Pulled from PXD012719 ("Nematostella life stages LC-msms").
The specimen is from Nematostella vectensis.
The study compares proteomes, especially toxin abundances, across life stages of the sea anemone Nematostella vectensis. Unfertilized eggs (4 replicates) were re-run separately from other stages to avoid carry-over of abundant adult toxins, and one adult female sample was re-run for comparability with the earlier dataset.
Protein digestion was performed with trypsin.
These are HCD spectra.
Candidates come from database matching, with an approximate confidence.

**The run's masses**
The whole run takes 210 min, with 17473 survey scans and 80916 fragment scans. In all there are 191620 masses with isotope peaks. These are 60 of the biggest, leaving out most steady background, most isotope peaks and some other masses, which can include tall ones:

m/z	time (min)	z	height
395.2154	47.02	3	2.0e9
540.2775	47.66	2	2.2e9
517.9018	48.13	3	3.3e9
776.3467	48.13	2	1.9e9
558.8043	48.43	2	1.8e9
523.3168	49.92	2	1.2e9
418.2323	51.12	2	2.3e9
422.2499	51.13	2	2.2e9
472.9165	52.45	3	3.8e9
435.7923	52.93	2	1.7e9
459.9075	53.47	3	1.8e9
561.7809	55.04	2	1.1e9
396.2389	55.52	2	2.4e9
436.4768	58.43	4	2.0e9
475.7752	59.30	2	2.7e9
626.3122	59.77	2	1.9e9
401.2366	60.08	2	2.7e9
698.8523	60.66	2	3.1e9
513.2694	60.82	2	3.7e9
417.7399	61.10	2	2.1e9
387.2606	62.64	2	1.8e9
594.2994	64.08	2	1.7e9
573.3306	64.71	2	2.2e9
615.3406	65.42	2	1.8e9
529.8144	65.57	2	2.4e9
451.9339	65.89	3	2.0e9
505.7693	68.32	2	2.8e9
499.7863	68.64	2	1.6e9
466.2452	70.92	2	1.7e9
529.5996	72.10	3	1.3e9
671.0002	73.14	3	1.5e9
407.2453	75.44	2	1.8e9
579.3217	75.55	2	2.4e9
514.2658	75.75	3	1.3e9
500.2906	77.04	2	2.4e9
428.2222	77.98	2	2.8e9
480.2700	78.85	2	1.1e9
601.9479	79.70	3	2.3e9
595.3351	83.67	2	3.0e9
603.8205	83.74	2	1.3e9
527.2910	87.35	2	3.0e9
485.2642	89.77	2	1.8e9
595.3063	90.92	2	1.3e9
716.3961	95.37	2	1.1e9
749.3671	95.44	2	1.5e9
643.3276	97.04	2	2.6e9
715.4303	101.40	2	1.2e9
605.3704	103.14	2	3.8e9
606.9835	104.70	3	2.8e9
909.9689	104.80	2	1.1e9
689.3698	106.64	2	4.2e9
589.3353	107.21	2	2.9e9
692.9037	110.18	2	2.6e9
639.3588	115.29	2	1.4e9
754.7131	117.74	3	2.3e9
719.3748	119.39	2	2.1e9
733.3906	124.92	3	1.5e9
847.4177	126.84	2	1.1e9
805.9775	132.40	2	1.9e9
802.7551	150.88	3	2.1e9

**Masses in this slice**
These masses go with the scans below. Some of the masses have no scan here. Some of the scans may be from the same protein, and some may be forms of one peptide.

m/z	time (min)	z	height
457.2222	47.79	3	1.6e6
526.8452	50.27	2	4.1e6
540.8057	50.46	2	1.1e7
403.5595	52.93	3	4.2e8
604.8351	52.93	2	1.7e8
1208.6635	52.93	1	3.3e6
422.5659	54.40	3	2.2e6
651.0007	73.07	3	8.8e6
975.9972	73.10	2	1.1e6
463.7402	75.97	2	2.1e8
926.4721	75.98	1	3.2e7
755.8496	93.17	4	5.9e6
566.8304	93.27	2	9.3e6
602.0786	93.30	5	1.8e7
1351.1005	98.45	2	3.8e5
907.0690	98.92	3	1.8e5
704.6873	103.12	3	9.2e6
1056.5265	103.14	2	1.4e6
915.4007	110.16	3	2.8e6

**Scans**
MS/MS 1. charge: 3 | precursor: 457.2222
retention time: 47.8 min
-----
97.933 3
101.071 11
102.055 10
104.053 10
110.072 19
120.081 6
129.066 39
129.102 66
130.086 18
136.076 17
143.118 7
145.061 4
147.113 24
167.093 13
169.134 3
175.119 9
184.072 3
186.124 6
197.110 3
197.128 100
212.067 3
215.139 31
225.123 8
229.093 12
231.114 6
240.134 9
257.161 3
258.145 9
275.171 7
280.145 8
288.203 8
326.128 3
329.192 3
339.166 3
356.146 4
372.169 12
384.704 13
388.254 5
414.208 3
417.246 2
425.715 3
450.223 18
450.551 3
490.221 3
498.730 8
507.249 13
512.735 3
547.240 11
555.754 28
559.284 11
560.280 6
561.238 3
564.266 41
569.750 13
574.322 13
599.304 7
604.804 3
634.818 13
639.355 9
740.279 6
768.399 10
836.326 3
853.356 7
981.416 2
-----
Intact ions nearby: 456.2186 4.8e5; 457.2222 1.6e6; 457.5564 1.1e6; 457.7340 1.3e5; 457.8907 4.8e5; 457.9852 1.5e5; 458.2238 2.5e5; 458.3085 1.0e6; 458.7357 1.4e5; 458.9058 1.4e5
Peptide call: EINNMH[Carbamidomethyl]GELQK, probability 75% or something unlisted, probability 25%
From: Uncharacterized protein (NEMVEDRAFT_v1g60834, A7T892), if the peptide is right
Matched peaks:
m/z 147.113: y1
m/z 275.171: y2
m/z 388.254: y3
m/z 574.322: y5
m/z 768.399: y6
m/z 384.704: y6++
m/z 450.223: y7++
m/z 507.249: y8++
m/z 564.266: y9++
m/z 414.208: y10+++
m/z 853.356: b7
m/z 129.102: y1-H2O
m/z 130.086: y1-NH3
m/z 257.161: y2-H2O
m/z 258.145: y2-NH3
m/z 498.730: y8-NH3++
m/z 555.754: y9-NH3++
m/z 225.123: b2-H2O
m/z 339.166: b3-H2O
m/z 102.055: a1
m/z 215.139: a2
m/z 101.071: Imm-Q
m/z 104.053: Imm-M
m/z 110.072: Imm-H

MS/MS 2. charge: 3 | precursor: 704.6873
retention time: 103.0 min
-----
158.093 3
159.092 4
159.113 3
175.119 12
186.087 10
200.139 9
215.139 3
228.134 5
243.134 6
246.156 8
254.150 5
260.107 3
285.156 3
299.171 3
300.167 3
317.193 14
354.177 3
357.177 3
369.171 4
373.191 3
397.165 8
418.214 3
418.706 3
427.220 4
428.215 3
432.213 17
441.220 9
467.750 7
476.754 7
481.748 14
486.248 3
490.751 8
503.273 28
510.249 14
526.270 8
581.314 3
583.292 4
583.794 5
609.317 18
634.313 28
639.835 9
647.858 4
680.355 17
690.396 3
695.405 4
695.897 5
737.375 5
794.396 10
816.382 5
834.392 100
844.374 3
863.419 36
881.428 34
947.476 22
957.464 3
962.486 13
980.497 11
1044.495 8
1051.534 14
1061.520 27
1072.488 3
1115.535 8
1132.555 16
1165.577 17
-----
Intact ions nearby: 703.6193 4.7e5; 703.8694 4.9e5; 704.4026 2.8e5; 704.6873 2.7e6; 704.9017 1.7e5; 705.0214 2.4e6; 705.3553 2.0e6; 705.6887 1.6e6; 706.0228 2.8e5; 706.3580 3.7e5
Peptide call: AMGHIVAGGSVANIEAMWAAR, probability 99%
From: a variant or close relative of Uncharacterized protein (NEMVEDRAFT_v1g60834, A7T892)
Matched peaks:
m/z 175.119: y1
m/z 246.156: y2
m/z 317.193: y3
m/z 503.273: y4
m/z 634.313: y5
m/z 834.392: y7
m/z 947.476: y8
m/z 1061.520: y9
m/z 1132.555: y10
m/z 260.107: b3
m/z 397.165: b4
m/z 510.249: b5
m/z 609.317: b6
m/z 680.355: b7
m/z 737.375: b8
m/z 794.396: b9
m/z 881.428: b10
m/z 441.220: b10++
m/z 980.497: b11
m/z 490.751: b11++
m/z 1051.534: b12
m/z 526.270: b12++
m/z 1165.577: b13
m/z 583.292: b13++
m/z 639.835: b14++
m/z 158.093: y1-NH3
m/z 300.167: y3-NH3
m/z 486.248: y4-NH3
m/z 816.382: y7-H2O
m/z 1044.495: y9-NH3
m/z 1115.535: y10-NH3
m/z 863.419: b10-H2O
m/z 432.213: b10-H2O++
m/z 962.486: b11-H2O
m/z 481.748: b11-H2O++
m/z 369.171: a4
m/z 186.087: AN internal
m/z 200.139: NI-CO internal
m/z 215.139: IE-CO internal
m/z 228.134: NI internal
m/z 243.134: IE internal
m/z 285.156: VAN internal
m/z 299.171: ANI internal
m/z 357.177: NIE internal
m/z 428.215: ANIE internal
m/z 159.092: Imm-W
m/z 583.794: b13++ isotope

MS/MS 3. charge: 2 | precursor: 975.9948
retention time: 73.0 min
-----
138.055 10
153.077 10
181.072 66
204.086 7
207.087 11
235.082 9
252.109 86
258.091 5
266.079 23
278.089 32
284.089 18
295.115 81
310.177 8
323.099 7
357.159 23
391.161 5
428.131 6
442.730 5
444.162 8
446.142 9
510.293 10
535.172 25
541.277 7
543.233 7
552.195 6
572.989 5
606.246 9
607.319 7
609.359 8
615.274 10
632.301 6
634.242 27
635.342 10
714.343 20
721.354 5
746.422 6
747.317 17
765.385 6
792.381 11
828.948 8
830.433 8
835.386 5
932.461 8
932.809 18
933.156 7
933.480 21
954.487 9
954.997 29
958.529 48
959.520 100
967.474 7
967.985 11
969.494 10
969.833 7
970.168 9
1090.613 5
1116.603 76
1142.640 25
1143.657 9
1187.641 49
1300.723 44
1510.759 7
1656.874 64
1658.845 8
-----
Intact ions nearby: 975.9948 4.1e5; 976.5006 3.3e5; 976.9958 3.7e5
Peptide call: [Carbamyl]-HNPC[Carbamidomethyl]VLAPTTAHVSLYK, probability 85% or something unlisted, probability 15%
From: a variant or close relative of Uncharacterized protein (NEMVEDRAFT_v1g60834, A7T892)
Matched peaks:
m/z 310.177: y2
m/z 510.293: y4
m/z 609.359: y5
m/z 746.422: y6
m/z 1116.603: y10
m/z 1187.641: y11
m/z 1300.723: y12
m/z 1656.874: y15
m/z 828.948: y15++
m/z 181.072: b1
m/z 295.115: b2
m/z 552.195: b4
m/z 835.386: b7
m/z 721.354: b13++
m/z 278.089: b2-NH3
m/z 535.172: b4-NH3
m/z 634.242: b5-NH3
m/z 747.317: b6-NH3
m/z 153.077: a1
m/z 967.474: precursor-NH3++
m/z 258.091: PC[Carbamidomethyl] internal
m/z 357.159: PC[Carbamidomethyl]V internal
m/z 541.277: PC[Carbamidomethyl]VLA internal
m/z 607.319: PTTAHV internal

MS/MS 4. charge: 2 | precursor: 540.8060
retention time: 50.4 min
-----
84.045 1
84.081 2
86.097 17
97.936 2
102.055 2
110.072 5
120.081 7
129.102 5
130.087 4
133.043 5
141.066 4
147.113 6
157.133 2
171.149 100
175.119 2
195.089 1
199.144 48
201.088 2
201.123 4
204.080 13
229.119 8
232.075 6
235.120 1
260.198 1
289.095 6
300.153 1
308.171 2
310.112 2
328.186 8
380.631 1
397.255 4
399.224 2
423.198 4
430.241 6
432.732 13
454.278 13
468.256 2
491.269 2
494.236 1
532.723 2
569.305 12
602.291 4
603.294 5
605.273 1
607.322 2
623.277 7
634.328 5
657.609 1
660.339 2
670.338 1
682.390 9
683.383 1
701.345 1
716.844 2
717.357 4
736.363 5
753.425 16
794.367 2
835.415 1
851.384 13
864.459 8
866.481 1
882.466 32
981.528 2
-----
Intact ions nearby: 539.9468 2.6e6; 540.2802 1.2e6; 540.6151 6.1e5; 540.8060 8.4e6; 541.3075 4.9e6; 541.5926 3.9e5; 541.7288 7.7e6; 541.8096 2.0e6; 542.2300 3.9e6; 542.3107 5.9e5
Peptide call: VVEAIDGHIK, probability 99%
From: Uncharacterized protein (NEMVEDRAFT_v1g60834, A7T892)
Matched peaks:
m/z 147.113: y1
m/z 260.198: y2
m/z 397.255: y3
m/z 454.278: y4
m/z 569.305: y5
m/z 682.390: y6
m/z 753.425: y7
m/z 882.466: y8
m/z 981.528: y9
m/z 491.269: y9++
m/z 199.144: b2
m/z 328.186: b3
m/z 399.224: b4
m/z 129.102: y1-H2O
m/z 130.087: y1-NH3
m/z 864.459: y8-H2O
m/z 432.732: y8-H2O++
m/z 171.149: a2
m/z 195.089: GH internal
m/z 201.088: EA internal
m/z 201.123: VE-CO internal
m/z 229.119: VE internal
m/z 300.153: VEA internal
m/z 308.171: GHI internal
m/z 310.112: DGH internal
m/z 423.198: IDGH internal
m/z 84.045: Imm-E-H2O
m/z 84.081: Imm-K-NH3
m/z 86.097: Imm-L/I
m/z 102.055: Imm-E
m/z 110.072: Imm-H

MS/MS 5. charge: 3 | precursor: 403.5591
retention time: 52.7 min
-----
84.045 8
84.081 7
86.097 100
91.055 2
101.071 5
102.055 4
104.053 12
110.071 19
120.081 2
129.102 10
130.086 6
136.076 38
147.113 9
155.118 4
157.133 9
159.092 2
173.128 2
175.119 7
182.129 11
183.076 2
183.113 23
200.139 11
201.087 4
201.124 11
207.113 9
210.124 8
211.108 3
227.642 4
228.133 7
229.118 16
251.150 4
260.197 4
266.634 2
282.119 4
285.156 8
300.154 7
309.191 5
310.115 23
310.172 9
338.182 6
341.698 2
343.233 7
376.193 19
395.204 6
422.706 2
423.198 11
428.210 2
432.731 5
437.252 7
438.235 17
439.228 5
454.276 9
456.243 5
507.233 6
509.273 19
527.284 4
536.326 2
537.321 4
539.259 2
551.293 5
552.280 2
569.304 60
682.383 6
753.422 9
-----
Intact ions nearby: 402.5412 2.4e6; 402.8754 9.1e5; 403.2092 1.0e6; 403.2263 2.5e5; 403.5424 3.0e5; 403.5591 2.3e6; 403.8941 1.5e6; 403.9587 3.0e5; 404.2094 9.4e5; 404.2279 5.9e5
Against scan 4, this peptide measures about 128.06 Da heavier. The peaks in common include that scan's y1, y2, y4, y5, y6 and y7. Shifted by that mass: scan 4's b3 to 456.243 (b4 here), b4 to 527.284 (b5 here).
Peptide call: QVVEAIDGHIK, probability 99%
From: Uncharacterized protein (NEMVEDRAFT_v1g60834, A7T892)
Matched peaks:
m/z 147.113: y1
m/z 260.197: y2
m/z 454.276: y4
m/z 227.642: y4++
m/z 569.304: y5
m/z 285.156: y5++
m/z 682.383: y6
m/z 341.698: y6++
m/z 753.422: y7
m/z 228.133: b2
m/z 456.243: b4
m/z 527.284: b5
m/z 129.102: y1-H2O
m/z 130.086: y1-NH3
m/z 437.252: y4-NH3
m/z 551.293: y5-H2O
m/z 552.280: y5-NH3
m/z 432.731: y8-H2O++
m/z 210.124: b2-H2O
m/z 211.108: b2-NH3
m/z 309.191: b3-H2O
m/z 310.172: b3-NH3
m/z 438.235: b4-H2O
m/z 509.273: b5-H2O
m/z 101.071: a1
m/z 200.139: a2
m/z 183.076: EA-H2O internal
m/z 201.087: EA internal
m/z 201.124: VE-CO internal
m/z 229.118: VE internal
m/z 251.150: HI internal
m/z 300.154: VEA internal
m/z 310.115: DGH internal
m/z 423.198: IDGH internal
m/z 84.045: Imm-E-H2O
m/z 84.081: Imm-K-NH3
m/z 86.097: Imm-L/I
m/z 102.055: Imm-E
m/z 110.071: Imm-H

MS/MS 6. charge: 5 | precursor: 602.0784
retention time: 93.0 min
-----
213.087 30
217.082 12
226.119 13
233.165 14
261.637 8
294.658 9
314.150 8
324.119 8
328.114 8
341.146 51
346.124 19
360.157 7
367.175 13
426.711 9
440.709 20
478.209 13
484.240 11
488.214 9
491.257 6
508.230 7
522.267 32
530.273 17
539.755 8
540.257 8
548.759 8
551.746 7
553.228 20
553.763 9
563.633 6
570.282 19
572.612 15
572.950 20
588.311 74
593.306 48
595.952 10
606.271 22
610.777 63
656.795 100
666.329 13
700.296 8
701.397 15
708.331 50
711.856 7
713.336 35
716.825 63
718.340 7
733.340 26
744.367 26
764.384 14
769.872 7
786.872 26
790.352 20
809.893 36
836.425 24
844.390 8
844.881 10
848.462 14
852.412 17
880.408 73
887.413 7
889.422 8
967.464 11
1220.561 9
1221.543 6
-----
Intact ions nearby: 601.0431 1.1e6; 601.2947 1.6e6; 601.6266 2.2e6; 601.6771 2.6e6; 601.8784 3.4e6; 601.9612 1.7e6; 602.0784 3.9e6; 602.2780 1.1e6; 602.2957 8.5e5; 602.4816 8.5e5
Peptide call: FREHYFPQDPDFITDEMKDAPSYR at M+2, probability 99%
From: Uncharacterized protein (NEMVEDRAFT_v1g60834, A7T892)
Matched peaks:
m/z 522.267: y4
m/z 261.637: y4++
m/z 593.306: y5
m/z 708.331: y6
m/z 836.425: y7
m/z 967.464: y8
m/z 484.240: y8++
m/z 548.759: y9++
m/z 606.271: y10++
m/z 656.795: y11++
m/z 713.336: y12++
m/z 786.872: y13++
m/z 844.390: y14++
m/z 570.282: b4
m/z 733.340: b5
m/z 367.175: b5++
m/z 880.408: b6
m/z 440.709: b6++
m/z 1220.561: b9
m/z 610.777: b9++
m/z 716.825: b11++
m/z 478.209: b11+++
m/z 790.352: b12++
m/z 539.755: y9-H2O++
m/z 852.412: a6
m/z 213.087: DP internal
m/z 217.082: TD internal
m/z 226.119: PQ internal
m/z 328.114: DPD internal
m/z 341.146: PQD internal
m/z 346.124: TDE internal
m/z 360.157: PDF internal
m/z 488.214: FPQD internal
m/z 553.228: PQDPD internal
m/z 700.296: PQDPDF internal
m/z 540.257: y9-H2O++ isotope

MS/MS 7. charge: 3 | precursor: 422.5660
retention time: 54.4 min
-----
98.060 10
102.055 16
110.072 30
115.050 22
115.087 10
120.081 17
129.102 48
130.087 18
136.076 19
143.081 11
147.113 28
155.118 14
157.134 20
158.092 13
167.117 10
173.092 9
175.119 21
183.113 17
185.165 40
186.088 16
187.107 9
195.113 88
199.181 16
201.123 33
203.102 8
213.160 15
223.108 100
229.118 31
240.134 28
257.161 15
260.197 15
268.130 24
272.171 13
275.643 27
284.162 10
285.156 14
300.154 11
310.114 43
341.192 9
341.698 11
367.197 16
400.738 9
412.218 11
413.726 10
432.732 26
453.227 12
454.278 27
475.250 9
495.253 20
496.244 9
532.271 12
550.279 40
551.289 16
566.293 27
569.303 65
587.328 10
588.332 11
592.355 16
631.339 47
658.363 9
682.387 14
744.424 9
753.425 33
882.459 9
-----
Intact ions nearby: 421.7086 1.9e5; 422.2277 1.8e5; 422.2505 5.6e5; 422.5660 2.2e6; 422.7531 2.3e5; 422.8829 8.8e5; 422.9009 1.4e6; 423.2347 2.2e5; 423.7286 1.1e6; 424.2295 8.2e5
Against scan 5, this peptide measures about 57.02 Da heavier. Recurring here: scan 5's y1, y2, y4, y5, y6, y6++ and y7. Moved by the same mass: scan 5's b2 to 285.156.
Peptide call: [Carbamidomethyl]-QVVEAIDGHIK, probability 65% or something unlisted, probability 35%
From: Uncharacterized protein (NEMVEDRAFT_v1g60834, A7T892), if the peptide is right
Matched peaks:
m/z 147.113: y1
m/z 260.197: y2
m/z 454.278: y4
m/z 569.303: y5
m/z 682.387: y6
m/z 341.698: y6++
m/z 753.425: y7
m/z 882.459: y8
m/z 186.088: b1
m/z 285.156: b2
m/z 129.102: y1-H2O
m/z 130.087: y1-NH3
m/z 551.289: y5-H2O
m/z 432.732: y8-H2O++
m/z 268.130: b2-NH3
m/z 367.197: b3-NH3
m/z 495.253: b4-H2O
m/z 496.244: b4-NH3
m/z 566.293: b5-H2O
m/z 158.092: a1
m/z 257.161: a2
m/z 300.154: VEA internal
m/z 310.114: DGH internal
m/z 102.055: Imm-E
m/z 110.072: Imm-H

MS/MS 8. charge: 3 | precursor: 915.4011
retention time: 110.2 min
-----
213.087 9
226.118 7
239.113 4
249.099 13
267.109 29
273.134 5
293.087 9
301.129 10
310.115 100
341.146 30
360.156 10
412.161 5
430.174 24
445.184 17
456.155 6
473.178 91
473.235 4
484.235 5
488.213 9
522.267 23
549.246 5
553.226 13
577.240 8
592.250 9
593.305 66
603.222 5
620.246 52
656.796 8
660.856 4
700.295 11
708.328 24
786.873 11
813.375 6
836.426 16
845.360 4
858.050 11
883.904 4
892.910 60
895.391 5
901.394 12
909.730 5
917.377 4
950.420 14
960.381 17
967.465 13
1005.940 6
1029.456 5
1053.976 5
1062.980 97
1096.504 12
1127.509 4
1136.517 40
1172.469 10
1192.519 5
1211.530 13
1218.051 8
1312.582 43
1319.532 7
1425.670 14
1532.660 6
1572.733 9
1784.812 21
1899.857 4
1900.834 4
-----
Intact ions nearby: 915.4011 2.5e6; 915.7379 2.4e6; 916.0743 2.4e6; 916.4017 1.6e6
Peptide call: [Carbamyl]-EHYFPQDPDFITDEMKDAPSYR, probability 90%
From: Uncharacterized protein (NEMVEDRAFT_v1g60834, A7T892)
Matched peaks:
m/z 522.267: y4
m/z 593.305: y5
m/z 708.328: y6
m/z 836.426: y7
m/z 967.465: y8
m/z 484.235: y8++
m/z 1096.504: y9
m/z 1211.530: y10
m/z 1312.582: y11
m/z 656.796: y11++
m/z 1425.670: y12
m/z 1572.733: y13
m/z 786.873: y13++
m/z 1784.812: y15
m/z 892.910: y15++
m/z 1899.857: y16
m/z 950.420: y16++
m/z 1062.980: y18++
m/z 1136.517: y19++
m/z 1218.051: y20++
m/z 858.050: y21+++
m/z 310.115: b2
m/z 473.178: b3
m/z 620.246: b4
m/z 845.360: b6
m/z 960.381: b7
m/z 1172.469: b9
m/z 1319.532: b10
m/z 883.904: y15-H2O++
m/z 1005.940: y17-NH3++
m/z 1053.976: y18-H2O++
m/z 1127.509: y19-H2O++
m/z 445.184: a3
m/z 592.250: a4
m/z 909.730: precursor-NH3+++
m/z 213.087: DP internal
m/z 226.118: PQ internal
m/z 273.134: HY-CO internal
m/z 301.129: HY internal
m/z 341.146: PQD internal
m/z 360.156: PDF internal
m/z 488.213: FPQD internal
m/z 553.226: PQDPD internal
m/z 700.295: PQDPDF internal

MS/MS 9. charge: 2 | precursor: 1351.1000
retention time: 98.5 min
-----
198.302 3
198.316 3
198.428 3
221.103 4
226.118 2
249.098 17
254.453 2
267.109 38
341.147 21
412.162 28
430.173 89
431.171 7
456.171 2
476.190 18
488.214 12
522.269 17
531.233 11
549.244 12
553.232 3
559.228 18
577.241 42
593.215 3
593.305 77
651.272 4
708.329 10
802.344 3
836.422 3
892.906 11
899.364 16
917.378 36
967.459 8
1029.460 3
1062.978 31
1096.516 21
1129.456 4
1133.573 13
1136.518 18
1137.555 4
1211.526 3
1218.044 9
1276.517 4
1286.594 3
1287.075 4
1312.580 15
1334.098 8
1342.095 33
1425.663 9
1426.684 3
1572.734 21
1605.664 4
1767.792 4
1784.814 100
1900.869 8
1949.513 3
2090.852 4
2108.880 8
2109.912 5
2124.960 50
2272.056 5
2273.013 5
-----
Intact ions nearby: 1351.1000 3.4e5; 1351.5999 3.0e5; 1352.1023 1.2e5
Compared with scan 8, the neutral mass is about 43.00 Da lighter. The peaks in common include scan 8's y11, y12, y13, y15, y15++, y18++, y19++ and y20++. Shifted by that mass: that scan's b3 to 430.173, b4 to 577.241, b7 to 917.378, b9 to 1129.456, b10 to 1276.517.
Peptide call: EHYFPQDPDFITDEMKDAPSYR, probability 99%
From: Uncharacterized protein (NEMVEDRAFT_v1g60834, A7T892)
Matched peaks:
m/z 522.269: y4
m/z 593.305: y5
m/z 708.329: y6
m/z 836.422: y7
m/z 967.459: y8
m/z 1096.516: y9
m/z 1211.526: y10
m/z 1312.580: y11
m/z 1425.663: y12
m/z 1572.734: y13
m/z 1784.814: y15
m/z 892.906: y15++
m/z 2124.960: y18
m/z 1062.978: y18++
m/z 2272.056: y19
m/z 1136.518: y19++
m/z 1218.044: y20++
m/z 1286.594: y21++
m/z 267.109: b2
m/z 430.173: b3
m/z 577.241: b4
m/z 802.344: b6
m/z 917.378: b7
m/z 1129.456: b9
m/z 1276.517: b10
m/z 1605.664: b13
m/z 2108.880: b17
m/z 1767.792: y15-NH3
m/z 249.098: b2-H2O
m/z 412.162: b3-H2O
m/z 559.228: b4-H2O
m/z 899.364: b7-H2O
m/z 2090.852: b17-H2O
m/z 549.244: a4
m/z 1342.095: precursor-H2O++
m/z 226.118: PQ internal
m/z 341.147: PQD internal
m/z 456.171: QDPD internal
m/z 488.214: FPQD internal

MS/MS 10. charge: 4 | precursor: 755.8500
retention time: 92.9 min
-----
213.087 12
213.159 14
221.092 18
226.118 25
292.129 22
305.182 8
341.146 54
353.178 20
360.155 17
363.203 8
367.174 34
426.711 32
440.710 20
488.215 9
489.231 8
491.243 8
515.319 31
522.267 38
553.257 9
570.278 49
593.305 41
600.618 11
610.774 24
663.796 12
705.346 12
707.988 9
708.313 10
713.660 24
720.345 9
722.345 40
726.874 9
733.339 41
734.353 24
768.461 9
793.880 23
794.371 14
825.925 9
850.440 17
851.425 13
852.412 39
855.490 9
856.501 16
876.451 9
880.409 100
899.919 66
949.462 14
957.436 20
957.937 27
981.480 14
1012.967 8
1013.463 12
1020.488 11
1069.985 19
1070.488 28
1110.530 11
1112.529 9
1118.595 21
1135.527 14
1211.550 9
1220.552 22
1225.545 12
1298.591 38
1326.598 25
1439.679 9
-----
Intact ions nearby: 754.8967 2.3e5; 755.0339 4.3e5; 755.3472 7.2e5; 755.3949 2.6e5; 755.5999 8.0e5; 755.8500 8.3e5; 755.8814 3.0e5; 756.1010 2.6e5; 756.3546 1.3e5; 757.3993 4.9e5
Peptide call: FREHYFPQDPDFITDEM[Oxidation]KDAPSYR, probability 90%
From: Uncharacterized protein (NEMVEDRAFT_v1g60834, A7T892)
Matched peaks:
m/z 522.267: y4
m/z 593.305: y5
m/z 570.278: b4
m/z 733.339: b5
m/z 367.174: b5++
m/z 880.409: b6
m/z 440.710: b6++
m/z 489.231: b7++
m/z 553.257: b8++
m/z 1220.552: b9
m/z 610.774: b9++
m/z 1298.591: b21++
m/z 1013.463: y17-H2O++
m/z 1135.527: y19-H2O++
m/z 708.313: b11-NH3++
m/z 705.346: a5
m/z 852.412: a6
m/z 341.146: PQD internal
m/z 360.155: PDF internal
m/z 488.215: FPQD internal
Probable co-eluting peptide: YGAVDFSGPVPLTGK, charge 2, m/z 754.39; its peaks: b2 221.092, b3 292.129, y3 305.182, y5 515.319, y8 768.461, y9 855.490

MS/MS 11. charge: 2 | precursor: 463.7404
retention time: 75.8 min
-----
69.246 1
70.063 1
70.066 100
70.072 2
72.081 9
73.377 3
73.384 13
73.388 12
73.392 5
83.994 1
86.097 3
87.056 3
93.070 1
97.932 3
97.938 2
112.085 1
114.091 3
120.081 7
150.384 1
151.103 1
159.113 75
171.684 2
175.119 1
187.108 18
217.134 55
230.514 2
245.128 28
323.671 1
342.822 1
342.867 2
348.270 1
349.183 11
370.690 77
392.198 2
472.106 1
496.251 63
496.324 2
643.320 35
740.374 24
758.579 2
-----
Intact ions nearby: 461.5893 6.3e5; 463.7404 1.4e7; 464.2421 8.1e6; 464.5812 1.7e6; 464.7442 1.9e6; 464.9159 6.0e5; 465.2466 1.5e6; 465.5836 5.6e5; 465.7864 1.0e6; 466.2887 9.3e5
Peptide call: SVPFFSSR, probability 99%
From: Uncharacterized protein (NEMVEDRAFT_v1g60834, A7T892)
Matched peaks:
m/z 175.119: y1
m/z 349.183: y3
m/z 496.251: y4
m/z 643.320: y5
m/z 740.374: y6
m/z 370.690: y6++
m/z 187.108: b2
m/z 159.113: a2
m/z 217.134: PF-CO internal
m/z 245.128: PF internal
m/z 392.198: PFF internal
m/z 70.066: Imm-P
m/z 72.081: Imm-V
m/z 112.085: Imm-R-NH3
m/z 120.081: Imm-F

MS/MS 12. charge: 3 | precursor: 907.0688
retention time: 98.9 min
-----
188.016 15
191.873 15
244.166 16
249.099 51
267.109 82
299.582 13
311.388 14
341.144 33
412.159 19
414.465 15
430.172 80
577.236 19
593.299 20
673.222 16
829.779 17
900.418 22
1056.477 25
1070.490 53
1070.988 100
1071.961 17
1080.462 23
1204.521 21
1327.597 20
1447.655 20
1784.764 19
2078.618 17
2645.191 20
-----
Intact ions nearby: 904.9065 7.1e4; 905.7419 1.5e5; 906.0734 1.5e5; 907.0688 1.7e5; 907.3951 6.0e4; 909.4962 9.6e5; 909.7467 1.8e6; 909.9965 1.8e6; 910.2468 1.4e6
Peptide call: EHYFPQDPDFITDEM[Oxidation]KDAPSYR at M+2, probability 55% or something unlisted, probability 45%
From: Uncharacterized protein (NEMVEDRAFT_v1g60834, A7T892), if the peptide is right
Matched peaks:
m/z 593.299: y5
m/z 1070.988: y18++
m/z 267.109: b2
m/z 430.172: b3
m/z 577.236: b4
m/z 249.099: b2-H2O
m/z 412.159: b3-H2O
m/z 341.144: PQD internal

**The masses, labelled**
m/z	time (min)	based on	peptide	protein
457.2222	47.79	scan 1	EINNMH[Carbamidomethyl]GELQK (uncertain)	Uncharacterized protein (A7T892), if the peptide is right
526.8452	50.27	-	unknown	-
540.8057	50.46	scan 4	VVEAIDGHIK	Uncharacterized protein (A7T892)
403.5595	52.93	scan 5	QVVEAIDGHIK	Uncharacterized protein (A7T892)
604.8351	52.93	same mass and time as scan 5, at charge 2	QVVEAIDGHIK	Uncharacterized protein (A7T892)
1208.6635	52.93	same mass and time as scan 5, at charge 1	QVVEAIDGHIK	Uncharacterized protein (A7T892)
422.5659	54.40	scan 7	[Carbamidomethyl]-QVVEAIDGHIK (uncertain)	Uncharacterized protein (A7T892), if the peptide is right
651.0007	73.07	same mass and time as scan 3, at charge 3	[Carbamyl]-HNPC[Carbamidomethyl]VLAPTTAHVSLYK	a variant or close relative of Uncharacterized protein (A7T892)
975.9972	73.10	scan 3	[Carbamyl]-HNPC[Carbamidomethyl]VLAPTTAHVSLYK	a variant or close relative of Uncharacterized protein (A7T892)
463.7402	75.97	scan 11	SVPFFSSR	Uncharacterized protein (A7T892)
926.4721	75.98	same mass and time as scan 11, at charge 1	SVPFFSSR	Uncharacterized protein (A7T892)
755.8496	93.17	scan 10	FREHYFPQDPDFITDEM[Oxidation]KDAPSYR	Uncharacterized protein (A7T892)
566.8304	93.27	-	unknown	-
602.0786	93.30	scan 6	FREHYFPQDPDFITDEMKDAPSYR at M+2	Uncharacterized protein (A7T892)
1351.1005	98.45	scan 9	EHYFPQDPDFITDEMKDAPSYR	Uncharacterized protein (A7T892)
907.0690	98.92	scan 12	EHYFPQDPDFITDEM[Oxidation]KDAPSYR at M+2 (uncertain)	Uncharacterized protein (A7T892), if the peptide is right
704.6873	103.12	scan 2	AMGHIVAGGSVANIEAMWAAR	a variant or close relative of Uncharacterized protein (A7T892)
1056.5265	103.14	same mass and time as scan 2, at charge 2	AMGHIVAGGSVANIEAMWAAR	a variant or close relative of Uncharacterized protein (A7T892)
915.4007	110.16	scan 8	[Carbamyl]-EHYFPQDPDFITDEMKDAPSYR	Uncharacterized protein (A7T892)

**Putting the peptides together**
- Scans 2, 3, 4, 5, 6, 8, 9, 10 and 11: 7 peptides of Uncharacterized protein (NEMVEDRAFT_v1g60834, A7T892) or of its close relatives. Scans 1, 7 and 12 may belong here too.